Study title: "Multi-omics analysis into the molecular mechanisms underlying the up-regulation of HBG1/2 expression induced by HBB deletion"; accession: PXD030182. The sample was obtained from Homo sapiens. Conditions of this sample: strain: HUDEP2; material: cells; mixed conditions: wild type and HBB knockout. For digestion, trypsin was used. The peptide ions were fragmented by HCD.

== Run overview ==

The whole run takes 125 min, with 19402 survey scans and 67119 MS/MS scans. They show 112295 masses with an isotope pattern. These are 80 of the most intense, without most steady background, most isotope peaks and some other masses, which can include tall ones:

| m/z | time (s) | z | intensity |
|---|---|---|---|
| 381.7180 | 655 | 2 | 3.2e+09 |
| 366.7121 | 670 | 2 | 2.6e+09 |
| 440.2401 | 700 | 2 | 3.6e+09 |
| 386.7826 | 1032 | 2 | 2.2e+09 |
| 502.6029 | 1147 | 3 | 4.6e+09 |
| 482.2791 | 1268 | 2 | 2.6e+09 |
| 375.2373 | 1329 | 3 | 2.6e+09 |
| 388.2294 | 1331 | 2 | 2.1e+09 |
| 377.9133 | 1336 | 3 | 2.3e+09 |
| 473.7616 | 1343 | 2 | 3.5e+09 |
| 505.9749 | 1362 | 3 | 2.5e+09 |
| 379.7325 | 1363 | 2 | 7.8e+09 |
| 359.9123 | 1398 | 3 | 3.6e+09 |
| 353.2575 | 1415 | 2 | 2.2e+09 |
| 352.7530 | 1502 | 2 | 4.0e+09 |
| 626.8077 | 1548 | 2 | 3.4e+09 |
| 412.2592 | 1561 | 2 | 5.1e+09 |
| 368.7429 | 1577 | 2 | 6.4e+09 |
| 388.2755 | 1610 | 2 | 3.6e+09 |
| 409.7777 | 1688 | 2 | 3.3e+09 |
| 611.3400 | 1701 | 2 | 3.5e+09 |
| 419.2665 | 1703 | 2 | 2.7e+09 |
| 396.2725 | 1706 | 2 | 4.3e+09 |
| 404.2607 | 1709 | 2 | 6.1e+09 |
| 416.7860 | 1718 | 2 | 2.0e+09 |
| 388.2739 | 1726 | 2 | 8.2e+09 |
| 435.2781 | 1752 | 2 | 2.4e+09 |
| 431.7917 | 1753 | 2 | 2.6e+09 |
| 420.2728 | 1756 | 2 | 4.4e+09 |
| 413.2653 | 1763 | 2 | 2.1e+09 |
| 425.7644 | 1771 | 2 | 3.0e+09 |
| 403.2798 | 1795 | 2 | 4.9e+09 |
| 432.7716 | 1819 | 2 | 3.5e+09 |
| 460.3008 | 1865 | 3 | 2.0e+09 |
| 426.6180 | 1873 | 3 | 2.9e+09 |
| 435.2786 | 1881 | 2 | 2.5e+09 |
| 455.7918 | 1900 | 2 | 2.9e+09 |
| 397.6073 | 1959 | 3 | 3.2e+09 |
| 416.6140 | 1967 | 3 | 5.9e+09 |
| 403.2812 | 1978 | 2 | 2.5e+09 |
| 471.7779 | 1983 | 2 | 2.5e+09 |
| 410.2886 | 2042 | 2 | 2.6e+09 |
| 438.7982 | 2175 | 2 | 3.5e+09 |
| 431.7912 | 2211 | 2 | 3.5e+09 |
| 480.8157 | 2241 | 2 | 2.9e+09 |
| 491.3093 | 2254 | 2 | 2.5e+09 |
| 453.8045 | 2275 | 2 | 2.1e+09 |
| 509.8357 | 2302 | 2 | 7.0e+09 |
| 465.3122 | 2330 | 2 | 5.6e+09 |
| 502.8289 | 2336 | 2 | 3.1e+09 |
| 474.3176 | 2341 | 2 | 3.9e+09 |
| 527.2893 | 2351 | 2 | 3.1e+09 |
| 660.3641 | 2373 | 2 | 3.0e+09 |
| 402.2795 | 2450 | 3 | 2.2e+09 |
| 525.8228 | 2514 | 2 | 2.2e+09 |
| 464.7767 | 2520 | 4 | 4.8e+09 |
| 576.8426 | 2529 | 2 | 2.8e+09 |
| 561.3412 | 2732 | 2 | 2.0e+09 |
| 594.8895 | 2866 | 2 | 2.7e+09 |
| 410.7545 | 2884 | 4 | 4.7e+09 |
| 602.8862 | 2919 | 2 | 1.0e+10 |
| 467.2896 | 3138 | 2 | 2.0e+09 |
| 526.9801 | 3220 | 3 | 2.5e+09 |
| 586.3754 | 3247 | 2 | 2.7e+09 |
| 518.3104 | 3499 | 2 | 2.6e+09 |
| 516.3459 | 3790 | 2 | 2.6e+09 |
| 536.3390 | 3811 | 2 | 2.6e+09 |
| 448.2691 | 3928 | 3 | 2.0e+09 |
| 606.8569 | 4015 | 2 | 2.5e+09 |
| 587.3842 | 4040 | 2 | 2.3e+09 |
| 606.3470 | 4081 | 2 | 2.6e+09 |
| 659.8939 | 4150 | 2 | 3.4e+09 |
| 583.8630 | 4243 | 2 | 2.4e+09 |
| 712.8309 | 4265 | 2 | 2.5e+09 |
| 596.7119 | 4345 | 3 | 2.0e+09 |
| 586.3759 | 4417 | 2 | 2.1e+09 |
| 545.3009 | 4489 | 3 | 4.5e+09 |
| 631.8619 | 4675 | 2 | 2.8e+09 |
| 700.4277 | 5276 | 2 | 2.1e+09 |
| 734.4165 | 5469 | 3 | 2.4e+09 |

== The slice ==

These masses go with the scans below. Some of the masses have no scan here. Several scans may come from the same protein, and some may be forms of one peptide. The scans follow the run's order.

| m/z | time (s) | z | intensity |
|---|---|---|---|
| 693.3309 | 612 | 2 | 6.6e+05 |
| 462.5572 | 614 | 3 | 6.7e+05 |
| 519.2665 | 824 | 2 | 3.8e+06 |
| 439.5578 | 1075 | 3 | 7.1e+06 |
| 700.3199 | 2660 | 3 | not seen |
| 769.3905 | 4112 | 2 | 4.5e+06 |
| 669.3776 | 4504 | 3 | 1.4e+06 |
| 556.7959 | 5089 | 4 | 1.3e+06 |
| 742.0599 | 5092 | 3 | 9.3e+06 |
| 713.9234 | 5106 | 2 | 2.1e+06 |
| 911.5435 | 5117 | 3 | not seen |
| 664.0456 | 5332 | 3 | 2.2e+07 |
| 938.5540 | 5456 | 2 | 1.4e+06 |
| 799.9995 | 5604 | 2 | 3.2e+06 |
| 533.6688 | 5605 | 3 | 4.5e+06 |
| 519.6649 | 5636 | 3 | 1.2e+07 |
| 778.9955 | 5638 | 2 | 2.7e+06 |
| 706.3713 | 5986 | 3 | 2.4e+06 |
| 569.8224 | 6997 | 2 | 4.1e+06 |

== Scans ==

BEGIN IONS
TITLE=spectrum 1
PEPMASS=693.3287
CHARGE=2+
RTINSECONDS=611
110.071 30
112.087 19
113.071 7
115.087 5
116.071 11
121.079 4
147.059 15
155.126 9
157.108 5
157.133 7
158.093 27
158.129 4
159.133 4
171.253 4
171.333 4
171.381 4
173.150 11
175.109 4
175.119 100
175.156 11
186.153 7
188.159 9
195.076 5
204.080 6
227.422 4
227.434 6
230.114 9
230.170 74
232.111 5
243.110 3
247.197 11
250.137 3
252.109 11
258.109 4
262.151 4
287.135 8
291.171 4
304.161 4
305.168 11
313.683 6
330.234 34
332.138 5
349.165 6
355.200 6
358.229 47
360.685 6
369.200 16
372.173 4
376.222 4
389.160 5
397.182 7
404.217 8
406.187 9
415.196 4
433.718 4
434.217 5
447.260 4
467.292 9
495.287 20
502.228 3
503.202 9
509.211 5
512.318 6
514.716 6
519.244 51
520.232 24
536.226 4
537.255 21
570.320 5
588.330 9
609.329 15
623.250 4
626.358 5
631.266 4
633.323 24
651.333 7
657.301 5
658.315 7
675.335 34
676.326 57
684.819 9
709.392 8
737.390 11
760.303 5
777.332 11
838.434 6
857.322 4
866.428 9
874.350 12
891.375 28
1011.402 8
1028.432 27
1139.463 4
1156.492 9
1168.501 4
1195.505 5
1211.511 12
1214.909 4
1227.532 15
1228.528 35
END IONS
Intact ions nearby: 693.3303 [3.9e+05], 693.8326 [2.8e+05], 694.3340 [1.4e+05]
Leading candidate: [+229.1629]-QHNQENGC[+71.0371]R, probability 90%
Source protein: HAUS augmin-like complex subunit 6 (HAUS6, Q7Z4H7)
Annotation:
Imm-H 110.071
Imm-R-NH3 112.087
y1-H2O 157.108
y1-NH3 158.093
y1 175.119
int QE-CO 230.114
whole tag 230.170
int NQ 243.110
int HN 252.109
int QE 258.109
a1 330.234
y2-NH3 332.138
y2 349.165
b1 358.229
b4-NH3(2+) 360.685
b4(2+) 369.200
y3-NH3 389.160
y3 406.187
b5(2+) 433.718
a2 467.292
b2 495.287
y4-NH3 503.202
int HNQE 509.211
y8(2+) 514.716
y4 520.232
b3 609.329
y5-H2O 631.266
parent-NH3(2+) 684.819
a4 709.392
b4 737.390
y6-NH3 760.303
y6 777.332
a5 838.434
b5 866.428
y7-NH3 874.350
y7 891.375
y8-NH3 1011.402
y8 1028.432

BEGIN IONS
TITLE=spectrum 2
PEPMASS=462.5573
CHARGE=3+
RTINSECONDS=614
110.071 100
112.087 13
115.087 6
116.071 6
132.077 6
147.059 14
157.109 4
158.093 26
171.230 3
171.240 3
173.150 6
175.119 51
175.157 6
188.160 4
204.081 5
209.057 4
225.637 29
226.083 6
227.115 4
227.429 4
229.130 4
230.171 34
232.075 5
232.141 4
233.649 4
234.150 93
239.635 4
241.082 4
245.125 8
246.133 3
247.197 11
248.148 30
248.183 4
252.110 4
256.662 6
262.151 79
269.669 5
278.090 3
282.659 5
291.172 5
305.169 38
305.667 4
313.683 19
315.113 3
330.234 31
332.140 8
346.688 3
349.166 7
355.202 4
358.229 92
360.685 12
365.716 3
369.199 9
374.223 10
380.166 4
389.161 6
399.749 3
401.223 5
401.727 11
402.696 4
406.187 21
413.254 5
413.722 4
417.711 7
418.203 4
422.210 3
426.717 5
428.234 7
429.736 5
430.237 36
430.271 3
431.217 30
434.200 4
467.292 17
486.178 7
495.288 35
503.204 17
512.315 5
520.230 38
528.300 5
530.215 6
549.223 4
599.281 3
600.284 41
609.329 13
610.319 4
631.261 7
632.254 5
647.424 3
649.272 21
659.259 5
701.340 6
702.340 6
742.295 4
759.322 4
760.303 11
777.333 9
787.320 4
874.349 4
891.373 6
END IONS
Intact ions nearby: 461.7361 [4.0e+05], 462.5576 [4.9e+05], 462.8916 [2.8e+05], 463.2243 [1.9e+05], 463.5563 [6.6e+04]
Same neutral mass as scan 1, at another charge and at about the same time. The peaks in common include that scan's b3, b4(2+), y1, y2, y3, y4, y6 and y7.
Leading candidate: [+229.1629]-QHNQENGC[+71.0371]R, probability 90%
Source protein: HAUS augmin-like complex subunit 6 (HAUS6, Q7Z4H7)
Annotation:
Imm-H 110.071
Imm-R-NH3 112.087
y1-H2O 157.109
y1-NH3 158.093
y1 175.119
int GC[+71.0371]-CO 204.081
whole tag 230.171
int GC[+71.0371] 232.075
b2-NH3(2+) 239.635
b2(2+) 248.148
int HN 252.110
b3(2+) 305.169
a1 330.234
y2-NH3 332.140
y2 349.166
b1 358.229
b4-NH3(2+) 360.685
b4(2+) 369.199
y6-H2O(2+) 380.166
y3-NH3 389.161
y3 406.187
a2 467.292
b2 495.288
y4-NH3 503.204
y4 520.230
b3 609.329
y5-H2O 631.261
y5 649.272
y6-H2O 759.322
y6-NH3 760.303
y6 777.333
y7-NH3 874.349
y7 891.373

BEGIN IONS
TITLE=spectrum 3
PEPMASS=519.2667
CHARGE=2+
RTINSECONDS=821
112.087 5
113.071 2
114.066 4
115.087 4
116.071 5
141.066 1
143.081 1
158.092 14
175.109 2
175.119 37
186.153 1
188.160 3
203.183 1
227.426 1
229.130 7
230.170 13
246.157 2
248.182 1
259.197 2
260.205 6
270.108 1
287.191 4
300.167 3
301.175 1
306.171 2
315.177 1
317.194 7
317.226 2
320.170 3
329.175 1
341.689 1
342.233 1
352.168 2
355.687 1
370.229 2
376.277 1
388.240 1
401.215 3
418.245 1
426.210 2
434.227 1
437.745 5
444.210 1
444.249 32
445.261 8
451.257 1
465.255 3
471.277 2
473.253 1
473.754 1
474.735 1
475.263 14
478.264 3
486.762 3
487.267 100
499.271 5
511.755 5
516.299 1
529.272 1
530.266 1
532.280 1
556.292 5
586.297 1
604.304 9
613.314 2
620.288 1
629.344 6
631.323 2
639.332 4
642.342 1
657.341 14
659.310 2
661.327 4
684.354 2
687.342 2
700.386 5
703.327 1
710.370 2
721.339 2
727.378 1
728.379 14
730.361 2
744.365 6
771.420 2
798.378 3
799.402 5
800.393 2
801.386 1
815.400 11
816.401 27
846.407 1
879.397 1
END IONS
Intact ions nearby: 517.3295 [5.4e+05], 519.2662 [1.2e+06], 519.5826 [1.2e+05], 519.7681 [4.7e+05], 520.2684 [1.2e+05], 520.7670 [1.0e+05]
Leading candidate: [TMT6plex]-GM[Oxidation]EGTAAR, probability 99%
Source protein: Chromosome-associated kinesin KIF4A (KIF4A, O95239)
Annotation:
Imm-R-NH3 112.087
y1-NH3 158.092
y1 175.119
y2-NH3 229.130
whole tag 230.170
y2 246.157
a1 259.197
b1 287.191
y3-NH3 300.167
y3 317.194
b2-CH4SO 370.229
y4-NH3 401.215
y4 418.245
b2 434.227
y5 475.263
parent-CH4SO(2+) 487.267
b3-CH4SO 499.271
b4-CH4SO 556.292
y6-H2O 586.297
y6 604.304
b4 620.288
b5-CH4SO 657.341
y7-CH4SO 687.342
b5-H2O 703.327
b5 721.339
b6-CH4SO 728.379

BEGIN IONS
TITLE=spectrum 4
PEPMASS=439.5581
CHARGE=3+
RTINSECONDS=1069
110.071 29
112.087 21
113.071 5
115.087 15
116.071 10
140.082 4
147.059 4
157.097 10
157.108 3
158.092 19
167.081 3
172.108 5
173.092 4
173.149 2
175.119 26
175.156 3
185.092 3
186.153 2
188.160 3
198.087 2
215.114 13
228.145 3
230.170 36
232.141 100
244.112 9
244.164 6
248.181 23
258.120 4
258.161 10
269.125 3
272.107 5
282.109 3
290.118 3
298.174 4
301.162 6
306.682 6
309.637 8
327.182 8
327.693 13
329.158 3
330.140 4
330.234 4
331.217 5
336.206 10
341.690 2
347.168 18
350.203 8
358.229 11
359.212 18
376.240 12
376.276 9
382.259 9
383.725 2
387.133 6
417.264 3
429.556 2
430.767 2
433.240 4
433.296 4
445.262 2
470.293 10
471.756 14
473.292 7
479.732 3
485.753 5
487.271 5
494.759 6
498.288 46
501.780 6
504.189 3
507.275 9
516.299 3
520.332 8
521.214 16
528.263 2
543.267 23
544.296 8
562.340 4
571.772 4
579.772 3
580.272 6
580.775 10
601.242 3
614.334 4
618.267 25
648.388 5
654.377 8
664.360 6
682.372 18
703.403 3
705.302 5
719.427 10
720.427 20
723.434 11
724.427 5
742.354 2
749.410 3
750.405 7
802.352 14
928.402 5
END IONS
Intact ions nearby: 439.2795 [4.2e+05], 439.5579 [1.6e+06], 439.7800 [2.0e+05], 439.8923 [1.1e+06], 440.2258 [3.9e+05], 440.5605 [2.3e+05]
Leading candidate: [+229.1629]-ERPSPC[+71.0371]N[+0.9840]GR, probability 90%
Source protein: DDB1- and CUL4-associated factor 1 (DCAF1, Q9Y4B6)
Annotation:
Imm-R-NH3 112.087
int PS-CO 157.097
y1-H2O 157.108
y1-NH3 158.092
int PS-H2O 167.081
y1 175.119
int PS 185.092
y2-NH3 215.114
whole tag 230.170
y2 232.141
int PC[+71.0371]-CO 244.112
b2(2+) 258.161
int PC[+71.0371] 272.107
b3-NH3(2+) 298.174
y5(2+) 309.637
y3-H2O 329.158
y3-NH3 330.140
a1 331.217
b4-NH3(2+) 341.690
y3 347.168
b4(2+) 350.203
b1 359.212
int PC[+71.0371]N[+0.9840] 387.133
y8(2+) 479.732
b6(2+) 485.753
b2-NH3 498.288
y4-NH3 504.189
y4 521.214
b7(2+) 543.267
b8(2+) 571.772
y5-NH3 601.242
y5 618.267
b4-NH3 682.372
y6 705.302
y7 802.352

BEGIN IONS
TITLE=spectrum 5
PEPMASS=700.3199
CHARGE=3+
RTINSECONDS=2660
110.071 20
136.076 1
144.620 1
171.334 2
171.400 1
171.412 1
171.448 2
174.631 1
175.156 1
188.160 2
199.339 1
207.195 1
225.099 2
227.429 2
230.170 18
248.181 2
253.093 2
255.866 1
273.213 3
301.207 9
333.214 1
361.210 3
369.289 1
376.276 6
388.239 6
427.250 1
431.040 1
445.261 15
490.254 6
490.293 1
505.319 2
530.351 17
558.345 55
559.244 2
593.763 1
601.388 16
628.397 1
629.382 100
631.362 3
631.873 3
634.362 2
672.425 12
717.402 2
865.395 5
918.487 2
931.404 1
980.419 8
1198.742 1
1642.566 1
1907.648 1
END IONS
Leading candidate: [TMT6plex]-MEPYDDHSNM[Oxidation]EEK[TMT6plex], probability 99%
Source protein: HAUS augmin-like complex subunit 6 (HAUS6, Q7Z4H7)
Annotation:
Imm-H 110.071
Imm-Y 136.076
whole tag 230.170
a1 333.214
b1 361.210
y1 376.276
b2 490.254
y2 505.319
b7(2+) 559.244
y3 634.362
y4-CH4SO 717.402
b5 865.395
b6 980.419

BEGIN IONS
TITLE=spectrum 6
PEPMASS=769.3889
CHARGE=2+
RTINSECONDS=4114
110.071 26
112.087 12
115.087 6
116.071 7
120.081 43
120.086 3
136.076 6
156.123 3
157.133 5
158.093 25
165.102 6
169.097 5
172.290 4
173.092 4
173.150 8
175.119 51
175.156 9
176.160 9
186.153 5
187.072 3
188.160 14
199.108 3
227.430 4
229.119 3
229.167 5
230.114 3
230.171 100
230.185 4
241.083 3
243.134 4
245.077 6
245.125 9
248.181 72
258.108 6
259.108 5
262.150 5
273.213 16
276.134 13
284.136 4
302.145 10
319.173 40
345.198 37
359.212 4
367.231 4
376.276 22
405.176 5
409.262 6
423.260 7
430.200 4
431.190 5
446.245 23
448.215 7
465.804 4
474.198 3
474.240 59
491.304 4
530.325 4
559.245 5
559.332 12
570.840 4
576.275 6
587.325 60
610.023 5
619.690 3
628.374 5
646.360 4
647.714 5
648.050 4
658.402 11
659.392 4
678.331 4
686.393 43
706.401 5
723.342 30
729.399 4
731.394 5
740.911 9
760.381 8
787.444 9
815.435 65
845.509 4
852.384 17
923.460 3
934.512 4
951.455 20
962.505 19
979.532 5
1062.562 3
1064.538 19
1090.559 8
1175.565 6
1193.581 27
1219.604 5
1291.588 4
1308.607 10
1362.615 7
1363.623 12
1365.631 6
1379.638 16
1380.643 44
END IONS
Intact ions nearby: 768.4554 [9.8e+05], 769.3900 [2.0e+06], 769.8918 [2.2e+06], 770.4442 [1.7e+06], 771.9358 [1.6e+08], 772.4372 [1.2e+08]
Leading candidate: [TMT6plex]-DELVEFQEGSR, probability 99%
Source protein: Nuclear distribution protein nudE-like 1 (NDEL1, Q9GZM8)
Annotation:
Imm-R-NH3 112.087
Imm-F 120.081
y1-NH3 158.093
y1 175.119
int EG 187.072
int VE 229.119
int QE-CO 230.114
whole tag 230.171
int EL 243.134
y2-NH3 245.125
int QE 258.108
y2 262.150
int FQ 276.134
y3-NH3 302.145
y3 319.173
b1 345.198
int EFQ 405.176
y4-NH3 431.190
a2 446.245
y4 448.215
b2 474.240
y5-NH3 559.245
a3 559.332
y5 576.275
b3 587.325
a4 658.402
b4 686.393
y6 723.342
parent-H2O(2+) 760.381
a5 787.444
b5 815.435
y7 852.384
a6 934.512
y8 951.455
b6 962.505
a7 1062.562
y9 1064.538
b7 1090.559
y10-H2O 1175.565
y10 1193.581
b8 1219.604

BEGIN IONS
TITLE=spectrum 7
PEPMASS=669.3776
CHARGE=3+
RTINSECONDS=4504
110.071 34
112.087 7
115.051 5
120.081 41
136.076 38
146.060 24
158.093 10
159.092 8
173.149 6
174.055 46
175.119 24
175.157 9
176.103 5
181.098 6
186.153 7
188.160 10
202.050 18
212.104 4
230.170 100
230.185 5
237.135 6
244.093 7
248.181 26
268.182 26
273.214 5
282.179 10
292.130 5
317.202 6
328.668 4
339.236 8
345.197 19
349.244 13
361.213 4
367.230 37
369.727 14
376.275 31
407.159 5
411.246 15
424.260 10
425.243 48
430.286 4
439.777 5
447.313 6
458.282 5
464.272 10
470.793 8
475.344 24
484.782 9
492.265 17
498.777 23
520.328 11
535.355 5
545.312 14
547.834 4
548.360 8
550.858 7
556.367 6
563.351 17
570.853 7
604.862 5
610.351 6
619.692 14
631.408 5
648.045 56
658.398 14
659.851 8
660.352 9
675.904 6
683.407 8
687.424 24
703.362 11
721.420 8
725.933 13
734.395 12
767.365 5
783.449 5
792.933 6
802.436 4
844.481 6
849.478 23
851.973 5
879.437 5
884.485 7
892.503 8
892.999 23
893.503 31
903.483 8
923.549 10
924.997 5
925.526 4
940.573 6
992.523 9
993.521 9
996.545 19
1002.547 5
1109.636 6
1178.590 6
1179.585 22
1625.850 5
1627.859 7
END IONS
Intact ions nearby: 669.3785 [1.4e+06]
Leading candidate: [TMT6plex]-FDM[Oxidation]QVTVPRPDVK[TMT6plex], probability 98%
Source protein: ATP-dependent zinc metalloprotease YME1L1 (YME1L1, Q96TA2)
Annotation:
Imm-R-NH3 112.087
Imm-F 120.081
whole tag 230.170
a1 349.244
y1 376.275
a2 464.272
y6(2+) 470.793
y2 475.344
b2 492.265
y7(2+) 520.328
y8(2+) 570.853
parent-CH4SO(3+) 648.045
b9(2+) 660.352
y10-NH3(2+) 675.904
y4 687.424
b4-CH4SO 703.362
b4 767.365
b5-CH4SO 802.436
b6-CH4SO 903.483
y6-NH3 923.549
y6 940.573
b7-CH4SO 1002.547

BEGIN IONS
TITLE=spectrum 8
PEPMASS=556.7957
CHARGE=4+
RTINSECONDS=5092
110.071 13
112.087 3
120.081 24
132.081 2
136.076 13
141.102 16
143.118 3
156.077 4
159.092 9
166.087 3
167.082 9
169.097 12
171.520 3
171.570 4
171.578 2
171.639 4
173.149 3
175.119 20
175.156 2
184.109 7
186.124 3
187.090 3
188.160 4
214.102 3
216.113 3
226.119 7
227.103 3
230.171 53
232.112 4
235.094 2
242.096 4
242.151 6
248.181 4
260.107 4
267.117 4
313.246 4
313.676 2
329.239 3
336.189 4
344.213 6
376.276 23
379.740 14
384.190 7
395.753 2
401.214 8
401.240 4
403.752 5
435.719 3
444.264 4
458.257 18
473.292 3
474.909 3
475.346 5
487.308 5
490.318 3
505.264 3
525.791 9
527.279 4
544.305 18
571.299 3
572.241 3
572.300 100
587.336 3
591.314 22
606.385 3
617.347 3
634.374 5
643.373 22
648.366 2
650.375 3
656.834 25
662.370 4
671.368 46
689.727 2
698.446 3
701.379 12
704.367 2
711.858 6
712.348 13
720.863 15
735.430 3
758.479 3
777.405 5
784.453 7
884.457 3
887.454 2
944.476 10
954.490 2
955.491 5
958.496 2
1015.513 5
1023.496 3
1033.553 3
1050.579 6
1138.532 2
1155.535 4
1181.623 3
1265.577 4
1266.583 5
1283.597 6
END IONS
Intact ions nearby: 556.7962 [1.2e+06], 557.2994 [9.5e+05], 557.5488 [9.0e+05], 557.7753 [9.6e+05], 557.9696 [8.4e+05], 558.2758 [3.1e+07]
Leading candidate: [TMT6plex]-NGGNVLQMMYEK[TMT6plex]PER, probability 99%
Source protein: Deoxycytidine kinase (DCK, P27707)
Annotation:
Imm-R-NH3 112.087
Imm-Y 136.076
y1 175.119
int PE 227.103
whole tag 230.171
int QM-CO 232.112
int LQ 242.151
int QM 260.107
b1 344.213
y4(2+) 379.740
y3-NH3 384.190
y3 401.214
y5(2+) 444.264
b3 458.257
int EK[TMT6plex] 487.308
y6(2+) 525.791
a4 544.305
b4 572.300
y7(2+) 591.314
a5 643.373
int YEK[TMT6plex] 650.375
y8(2+) 656.834
b5 671.368
y9-H2O(2+) 711.858
y9-NH3(2+) 712.348
y9(2+) 720.863
y4 758.479
y10(2+) 777.405
b6 784.453
y6-NH3 1033.553
y6 1050.579
y7 1181.623

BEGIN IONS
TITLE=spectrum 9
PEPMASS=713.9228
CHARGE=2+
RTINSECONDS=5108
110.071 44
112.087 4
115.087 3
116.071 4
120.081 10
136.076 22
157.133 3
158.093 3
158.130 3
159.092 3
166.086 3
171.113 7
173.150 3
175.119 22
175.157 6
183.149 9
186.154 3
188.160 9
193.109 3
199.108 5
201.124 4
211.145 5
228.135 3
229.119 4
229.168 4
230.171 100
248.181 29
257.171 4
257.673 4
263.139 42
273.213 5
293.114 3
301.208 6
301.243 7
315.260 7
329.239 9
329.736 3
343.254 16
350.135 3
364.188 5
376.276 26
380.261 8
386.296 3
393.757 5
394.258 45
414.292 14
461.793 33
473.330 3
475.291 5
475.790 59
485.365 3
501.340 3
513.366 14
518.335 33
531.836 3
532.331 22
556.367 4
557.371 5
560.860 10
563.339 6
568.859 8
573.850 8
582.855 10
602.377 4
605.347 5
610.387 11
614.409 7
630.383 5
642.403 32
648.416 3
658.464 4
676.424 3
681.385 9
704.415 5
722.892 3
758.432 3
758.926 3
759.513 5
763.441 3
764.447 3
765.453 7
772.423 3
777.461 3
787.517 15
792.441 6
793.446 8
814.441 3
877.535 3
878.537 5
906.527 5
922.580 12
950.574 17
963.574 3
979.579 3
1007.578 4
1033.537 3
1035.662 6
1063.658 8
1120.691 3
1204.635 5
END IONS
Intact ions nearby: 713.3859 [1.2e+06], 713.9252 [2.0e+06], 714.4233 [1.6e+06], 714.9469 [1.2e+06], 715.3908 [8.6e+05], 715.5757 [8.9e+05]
Leading candidate: unassigned

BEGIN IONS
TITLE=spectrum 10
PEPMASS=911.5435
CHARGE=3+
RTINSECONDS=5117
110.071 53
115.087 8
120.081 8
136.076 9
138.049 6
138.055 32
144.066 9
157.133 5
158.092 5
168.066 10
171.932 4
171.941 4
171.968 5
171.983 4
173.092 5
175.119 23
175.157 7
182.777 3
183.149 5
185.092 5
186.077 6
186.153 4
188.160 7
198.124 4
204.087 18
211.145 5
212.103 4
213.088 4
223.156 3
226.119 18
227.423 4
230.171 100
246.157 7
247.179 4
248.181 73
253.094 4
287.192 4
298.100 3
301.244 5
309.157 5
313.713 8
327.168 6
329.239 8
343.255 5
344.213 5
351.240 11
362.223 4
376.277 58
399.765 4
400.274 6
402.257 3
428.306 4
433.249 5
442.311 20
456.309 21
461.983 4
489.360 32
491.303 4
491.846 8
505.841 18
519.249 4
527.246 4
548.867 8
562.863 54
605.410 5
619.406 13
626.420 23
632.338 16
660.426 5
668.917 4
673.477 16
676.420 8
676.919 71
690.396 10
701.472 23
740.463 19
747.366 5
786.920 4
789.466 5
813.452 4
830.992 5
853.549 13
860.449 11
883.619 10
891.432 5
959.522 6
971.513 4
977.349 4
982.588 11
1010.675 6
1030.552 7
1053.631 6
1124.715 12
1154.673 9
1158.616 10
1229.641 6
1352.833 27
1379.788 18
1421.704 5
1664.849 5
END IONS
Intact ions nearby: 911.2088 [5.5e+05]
Leading candidate: [TMT6plex]-NK[TMT6plex]PIVNIDPQTAELNHLK[TMT6plex] isolated at M+1, probability 99%
Source protein: Chromosome-associated kinesin KIF4A (KIF4A, O95239)
Annotation:
Imm-H 110.071
int TA 173.092
int PI-CO 183.149
int DP-CO 185.092
int PQ-CO 198.124
int PI 211.145
int DP 213.088
int PQ 226.119
whole tag 230.171
int PQT-H2O 309.157
y3(2+) 313.713
int PQT 327.168
b1 344.213
b2(2+) 351.240
y4-NH3(2+) 362.223
y1 376.277
b3(2+) 399.765
b4(2+) 456.309
y2 489.360
b5(2+) 505.841
int PQTAE 527.246
b6(2+) 562.863
b7(2+) 619.406
y3 626.420
a2 673.477
b8(2+) 676.919
y10(2+) 690.396
b2 701.472
y4 740.463
b11-H2O(2+) 830.992
y5 853.549
y6 982.588
b5 1010.675
y7 1053.631
b6 1124.715
y8 1154.673
b8 1352.833
y10 1379.788

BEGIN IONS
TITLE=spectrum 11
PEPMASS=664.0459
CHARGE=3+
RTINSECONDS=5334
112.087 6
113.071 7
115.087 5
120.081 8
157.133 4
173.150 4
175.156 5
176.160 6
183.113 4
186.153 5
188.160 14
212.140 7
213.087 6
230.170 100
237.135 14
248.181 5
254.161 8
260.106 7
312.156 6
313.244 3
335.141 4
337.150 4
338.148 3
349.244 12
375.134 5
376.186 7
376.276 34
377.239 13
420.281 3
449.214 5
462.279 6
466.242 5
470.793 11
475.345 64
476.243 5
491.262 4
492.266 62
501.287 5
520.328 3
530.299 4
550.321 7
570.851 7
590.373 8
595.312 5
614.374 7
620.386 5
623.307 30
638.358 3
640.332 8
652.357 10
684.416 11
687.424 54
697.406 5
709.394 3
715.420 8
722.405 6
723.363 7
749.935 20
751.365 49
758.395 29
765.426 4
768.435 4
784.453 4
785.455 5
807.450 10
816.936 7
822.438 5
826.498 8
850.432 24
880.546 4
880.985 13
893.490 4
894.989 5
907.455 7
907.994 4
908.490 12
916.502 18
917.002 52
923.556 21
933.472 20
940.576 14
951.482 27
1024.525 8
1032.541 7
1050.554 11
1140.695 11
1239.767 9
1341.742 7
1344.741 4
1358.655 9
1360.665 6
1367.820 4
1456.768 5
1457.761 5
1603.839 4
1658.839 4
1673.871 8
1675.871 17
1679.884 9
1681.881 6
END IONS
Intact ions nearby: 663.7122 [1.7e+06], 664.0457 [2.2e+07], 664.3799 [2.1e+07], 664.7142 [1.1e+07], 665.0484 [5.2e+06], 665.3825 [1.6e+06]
Against scan 7, the neutral mass is about 16.00 Da lighter. Recurring here: scan 7's b2, y1, y2, y4, y6, y6(2+), y7(2+) and y8(2+). Moved by the same mass, divided by the ion's charge: that scan's b4 to 751.365, b9(2+) to 652.357.
Leading candidate: [TMT6plex]-FDMQVTVPRPDVK[TMT6plex], probability 99%
Source protein: ATP-dependent zinc metalloprotease YME1L1 (YME1L1, Q96TA2)
Annotation:
Imm-R-NH3 112.087
Imm-F 120.081
int PD 213.087
whole tag 230.170
int PR 254.161
int MQ 260.106
int PDV 312.156
a1 349.244
int DMQ 375.134
y1 376.276
b1 377.239
y6-NH3(2+) 462.279
int PRPD 466.242
y6(2+) 470.793
y2 475.345
b2 492.266
y7(2+) 520.328
y8(2+) 570.851
y3 590.373
a3 595.312
y9(2+) 620.386
b3 623.307
b9(2+) 652.357
y10(2+) 684.416
y4 687.424
y11(2+) 749.935
b4 751.365
b11(2+) 758.395
y12(2+) 807.450
a5 822.438
y5-NH3 826.498
b5 850.432
y6-NH3 923.556
b6-H2O 933.472
y6 940.576
b6 951.482
b7-H2O 1032.541
b7 1050.554
y8 1140.695
y9 1239.767
y10 1367.820

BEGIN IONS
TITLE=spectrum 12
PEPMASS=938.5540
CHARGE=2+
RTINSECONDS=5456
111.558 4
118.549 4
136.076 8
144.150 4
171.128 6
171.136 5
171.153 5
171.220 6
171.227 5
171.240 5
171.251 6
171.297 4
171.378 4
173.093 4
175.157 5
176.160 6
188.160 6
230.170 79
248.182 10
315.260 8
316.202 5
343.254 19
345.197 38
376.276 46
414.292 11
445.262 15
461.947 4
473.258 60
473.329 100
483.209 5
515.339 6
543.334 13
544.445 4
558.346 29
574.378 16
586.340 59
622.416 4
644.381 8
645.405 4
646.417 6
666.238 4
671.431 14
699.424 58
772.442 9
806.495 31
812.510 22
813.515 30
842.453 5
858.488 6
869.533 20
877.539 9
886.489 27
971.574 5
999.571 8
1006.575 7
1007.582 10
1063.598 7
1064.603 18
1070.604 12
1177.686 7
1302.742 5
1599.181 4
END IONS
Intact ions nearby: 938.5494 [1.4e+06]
Leading candidate: [TMT6plex]-LAETQNIAPSFVK[TMT6plex], probability 99%
Source protein: ATP-dependent zinc metalloprotease YME1L1 (YME1L1, Q96TA2)
Annotation:
whole tag 230.170
a1 315.260
b1 343.254
y1 376.276
b2 414.292
a3 515.339
b3 543.334
y3 622.416
b4 644.381
b5 772.442
y5 806.495
a6 858.488
y6 877.539
b6 886.489
a7 971.574
b7 999.571
b8 1070.604
Likely interfering peptide: [TMT6plex]-DQLLLGPTYATPK[TMT6plex]/2 at m/z 938.05, with b2 473.258, y2 473.329, y3 574.378, b3 586.340, b4 699.424, b5 812.510, b6 869.533, y7 1006.575, y8 1063.598

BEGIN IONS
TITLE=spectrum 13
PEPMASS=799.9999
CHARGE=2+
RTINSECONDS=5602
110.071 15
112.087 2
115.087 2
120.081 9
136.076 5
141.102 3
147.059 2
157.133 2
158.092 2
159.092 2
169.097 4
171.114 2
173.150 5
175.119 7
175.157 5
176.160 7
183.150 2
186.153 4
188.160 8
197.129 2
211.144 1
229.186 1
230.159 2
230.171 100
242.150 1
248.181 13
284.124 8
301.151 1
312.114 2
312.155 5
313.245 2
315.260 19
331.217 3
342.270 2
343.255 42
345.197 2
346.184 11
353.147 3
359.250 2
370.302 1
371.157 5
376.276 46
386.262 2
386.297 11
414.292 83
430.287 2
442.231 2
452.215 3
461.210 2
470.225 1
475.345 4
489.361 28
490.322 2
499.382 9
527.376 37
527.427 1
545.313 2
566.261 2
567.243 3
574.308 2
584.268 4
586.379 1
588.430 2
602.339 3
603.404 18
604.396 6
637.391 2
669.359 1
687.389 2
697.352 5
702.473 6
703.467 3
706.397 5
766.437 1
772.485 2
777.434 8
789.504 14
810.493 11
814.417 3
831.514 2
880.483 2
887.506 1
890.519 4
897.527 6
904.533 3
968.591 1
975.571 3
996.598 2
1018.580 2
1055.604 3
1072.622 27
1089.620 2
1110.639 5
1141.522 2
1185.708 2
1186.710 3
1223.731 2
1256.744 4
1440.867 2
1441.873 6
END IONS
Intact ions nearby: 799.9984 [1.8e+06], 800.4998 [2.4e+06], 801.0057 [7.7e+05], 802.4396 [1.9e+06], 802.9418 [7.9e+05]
Leading candidate: [TMT6plex]-LALPADSVNIK[TMT6plex], probability 99%
Source protein: Cullin-5 (CUL5, Q93034)
Annotation:
int PA-CO 141.102
int PA 169.097
int LP-CO 183.150
int LP 211.144
whole tag 230.171
int PAD 284.124
int SVN 301.151
a1 315.260
b1 343.255
y1-NH3 359.250
int PADS 371.157
y1 376.276
a2 386.297
b2 414.292
int PADSV 470.225
y2 489.361
a3 499.382
b3 527.376
int PADSVN 584.268
y3-NH3 586.379
y3 603.404
y4 702.473
y5-NH3 772.485
y5 789.504
b6 810.493
y6-NH3 887.506
b7 897.527
y6 904.533
y7 975.571
b8 996.598
y8-NH3 1055.604
y8 1072.622
b9 1110.639
y9 1185.708
b10 1223.731
y10 1256.744

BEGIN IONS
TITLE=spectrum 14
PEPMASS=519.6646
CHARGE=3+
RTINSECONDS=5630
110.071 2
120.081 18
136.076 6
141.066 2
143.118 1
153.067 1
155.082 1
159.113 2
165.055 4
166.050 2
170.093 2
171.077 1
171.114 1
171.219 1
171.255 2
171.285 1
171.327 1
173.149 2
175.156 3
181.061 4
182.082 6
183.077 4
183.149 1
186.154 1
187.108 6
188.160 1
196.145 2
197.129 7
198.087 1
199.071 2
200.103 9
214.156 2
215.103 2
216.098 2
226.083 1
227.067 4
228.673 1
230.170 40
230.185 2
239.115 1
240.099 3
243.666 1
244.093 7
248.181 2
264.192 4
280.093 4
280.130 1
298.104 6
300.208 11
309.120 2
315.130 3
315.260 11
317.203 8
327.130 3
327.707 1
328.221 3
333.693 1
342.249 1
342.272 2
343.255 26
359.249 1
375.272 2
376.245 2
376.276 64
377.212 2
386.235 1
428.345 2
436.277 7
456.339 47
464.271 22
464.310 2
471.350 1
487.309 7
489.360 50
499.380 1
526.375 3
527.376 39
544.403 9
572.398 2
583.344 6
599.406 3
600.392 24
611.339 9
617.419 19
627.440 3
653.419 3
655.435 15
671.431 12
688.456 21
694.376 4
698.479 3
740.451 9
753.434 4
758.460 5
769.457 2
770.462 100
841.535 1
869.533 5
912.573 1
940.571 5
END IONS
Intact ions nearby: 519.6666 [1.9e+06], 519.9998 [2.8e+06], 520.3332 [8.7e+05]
Leading candidate: [TMT6plex]-ILAQDVAQLK[TMT6plex], probability 99%
Source protein: Chromosome-associated kinesin KIF4A (KIF4A, O95239)
Annotation:
int VA-CO 143.118
int VA 171.114
int DV-CO 187.108
int AQ 200.103
int DV 215.103
int QD-CO 216.098
whole tag 230.170
int QD 244.093
int AQD 315.130
a1 315.260
b1 343.255
y1-NH3 359.249
y1 376.276
a2 428.345
b2 456.339
y2-H2O 471.350
y2 489.360
a3 499.380
b3 527.376
y3-H2O 599.406
y3-NH3 600.392
y3 617.419
a4 627.440
b4 655.435
y4-NH3 671.431
y4 688.456
b5-NH3 753.434
b5 770.462
a6 841.535
b6 869.533
a7 912.573
b7 940.571

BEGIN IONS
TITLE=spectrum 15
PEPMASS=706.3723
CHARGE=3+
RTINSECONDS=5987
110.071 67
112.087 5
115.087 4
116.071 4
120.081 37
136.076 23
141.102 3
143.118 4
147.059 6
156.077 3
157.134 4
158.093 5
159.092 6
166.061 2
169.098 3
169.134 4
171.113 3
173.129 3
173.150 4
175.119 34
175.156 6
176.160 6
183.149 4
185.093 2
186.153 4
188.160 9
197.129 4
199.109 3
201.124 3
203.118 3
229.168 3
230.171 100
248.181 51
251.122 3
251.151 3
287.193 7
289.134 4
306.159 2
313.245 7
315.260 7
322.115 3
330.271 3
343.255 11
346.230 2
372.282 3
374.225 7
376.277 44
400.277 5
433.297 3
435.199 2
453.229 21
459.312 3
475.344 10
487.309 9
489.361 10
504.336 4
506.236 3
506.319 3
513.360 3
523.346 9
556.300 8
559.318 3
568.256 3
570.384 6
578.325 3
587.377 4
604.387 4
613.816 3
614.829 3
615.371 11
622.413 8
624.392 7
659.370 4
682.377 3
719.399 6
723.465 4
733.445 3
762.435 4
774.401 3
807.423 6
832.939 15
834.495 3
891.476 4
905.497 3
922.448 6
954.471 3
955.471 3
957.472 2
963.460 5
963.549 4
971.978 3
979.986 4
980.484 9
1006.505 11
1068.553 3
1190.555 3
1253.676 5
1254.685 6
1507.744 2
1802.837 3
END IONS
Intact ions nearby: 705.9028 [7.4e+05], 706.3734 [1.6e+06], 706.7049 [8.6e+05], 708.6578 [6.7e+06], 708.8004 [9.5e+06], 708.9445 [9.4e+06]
Leading candidate: [TMT6plex]-GSLQFEDK[TMT6plex]WDFMR, probability 99%
Source protein: Cullin-5 (CUL5, Q93034)
Annotation:
Imm-R-NH3 112.087
Imm-F 120.081
y1-NH3 158.093
Imm-W 159.092
y1 175.119
whole tag 230.171
b1 287.193
y2-NH3 289.134
y2 306.159
a2 346.230
b2 374.225
y3 453.229
a3 459.312
b3 487.309
y6(2+) 556.300
y4 568.256
y7(2+) 613.816
b4 615.371
int DK[TMT6plex]W 659.370
b5 762.435
int DK[TMT6plex]WD 774.401
b10(2+) 832.939
b6 891.476
b7 1006.505

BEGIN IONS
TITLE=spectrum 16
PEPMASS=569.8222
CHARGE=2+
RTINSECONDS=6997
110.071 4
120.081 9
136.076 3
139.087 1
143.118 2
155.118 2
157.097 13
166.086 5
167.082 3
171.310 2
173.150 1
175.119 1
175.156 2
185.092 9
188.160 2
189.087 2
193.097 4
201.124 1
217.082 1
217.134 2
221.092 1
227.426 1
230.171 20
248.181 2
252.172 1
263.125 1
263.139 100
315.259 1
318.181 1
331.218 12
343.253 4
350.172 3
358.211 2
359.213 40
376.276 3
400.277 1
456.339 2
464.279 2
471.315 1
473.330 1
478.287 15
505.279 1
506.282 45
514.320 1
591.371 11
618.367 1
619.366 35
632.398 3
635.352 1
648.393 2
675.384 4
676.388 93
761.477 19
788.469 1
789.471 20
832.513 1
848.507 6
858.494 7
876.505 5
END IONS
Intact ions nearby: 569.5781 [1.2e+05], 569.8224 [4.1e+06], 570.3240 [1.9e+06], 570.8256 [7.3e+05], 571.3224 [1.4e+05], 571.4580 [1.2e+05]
Leading candidate: [TMT6plex]-EFLGLSPF, probability 99%
Source protein: HAUS augmin-like complex subunit 6 (HAUS6, Q7Z4H7)
Annotation:
Imm-F 120.081
int SP-CO 157.097
y1 166.086
int SP-H2O 167.082
int SP 185.092
int LS 201.124
whole tag 230.171
y2 263.139
int FLG 318.181
a1 331.218
y3 350.172
b1 359.213
a2 478.287
b2 506.282
a3 591.371
b3 619.366
a4 648.393
b4 676.388
a5 761.477
b5 789.471
a6 848.507
b6-H2O 858.494
b6 876.505

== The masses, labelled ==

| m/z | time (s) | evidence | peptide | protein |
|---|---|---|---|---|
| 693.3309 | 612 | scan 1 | [+229.1629]-QHNQENGC[+71.0371]R | HAUS6 |
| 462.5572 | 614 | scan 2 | [+229.1629]-QHNQENGC[+71.0371]R | HAUS6 |
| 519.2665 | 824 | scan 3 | [TMT6plex]-GM[Oxidation]EGTAAR | KIF4A |
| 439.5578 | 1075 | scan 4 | [+229.1629]-ERPSPC[+71.0371]N[+0.9840]GR | DCAF1 |
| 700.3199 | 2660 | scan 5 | [TMT6plex]-MEPYDDHSNM[Oxidation]EEK[TMT6plex] | HAUS6 |
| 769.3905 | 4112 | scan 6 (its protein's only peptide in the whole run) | [TMT6plex]-DELVEFQEGSR | NDEL1 (rests on one peptide) |
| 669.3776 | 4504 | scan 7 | [TMT6plex]-FDM[Oxidation]QVTVPRPDVK[TMT6plex] | YME1L1 |
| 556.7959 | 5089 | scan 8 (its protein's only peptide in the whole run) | [TMT6plex]-NGGNVLQMMYEK[TMT6plex]PER | DCK (rests on one peptide) |
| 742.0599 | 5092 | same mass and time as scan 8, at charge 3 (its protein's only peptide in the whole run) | [TMT6plex]-NGGNVLQMMYEK[TMT6plex]PER | DCK (rests on one peptide) |
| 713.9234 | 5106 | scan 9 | no label | - |
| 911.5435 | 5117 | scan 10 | [TMT6plex]-NK[TMT6plex]PIVNIDPQTAELNHLK[TMT6plex] isolated at M+1 | KIF4A |
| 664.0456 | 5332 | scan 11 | [TMT6plex]-FDMQVTVPRPDVK[TMT6plex] | YME1L1 |
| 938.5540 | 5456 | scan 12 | [TMT6plex]-LAETQNIAPSFVK[TMT6plex] | YME1L1 |
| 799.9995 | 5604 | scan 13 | [TMT6plex]-LALPADSVNIK[TMT6plex] | CUL5 |
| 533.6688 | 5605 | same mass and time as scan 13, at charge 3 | [TMT6plex]-LALPADSVNIK[TMT6plex] | CUL5 |
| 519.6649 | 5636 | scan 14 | [TMT6plex]-ILAQDVAQLK[TMT6plex] | KIF4A |
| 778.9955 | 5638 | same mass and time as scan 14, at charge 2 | [TMT6plex]-ILAQDVAQLK[TMT6plex] | KIF4A |
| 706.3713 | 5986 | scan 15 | [TMT6plex]-GSLQFEDK[TMT6plex]WDFMR | CUL5 |
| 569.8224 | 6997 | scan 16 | [TMT6plex]-EFLGLSPF | HAUS6 |

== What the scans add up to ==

- Scans 1, 2, 5 and 16: 3 peptides of HAUS augmin-like complex subunit 6 (HAUS6, Q7Z4H7). These scans cover residues 218-230, 382-389 and 436-444 of its 955 residues.
- Scans 3, 10 and 14: 3 peptides of Chromosome-associated kinesin KIF4A (KIF4A, O95239). These scans cover residues 338-355, 735-742 and 773-782 of its 1232 residues.
- Scans 7, 11 and 12: 2 peptides of ATP-dependent zinc metalloprotease YME1L1 (YME1L1, Q96TA2). These scans cover residues 225-237 and 498-510 of its 773 residues.
- Scans 13 and 15: 2 peptides of Cullin-5 (CUL5, Q93034). These scans cover residues 11-23 and 519-529 of its 780 residues.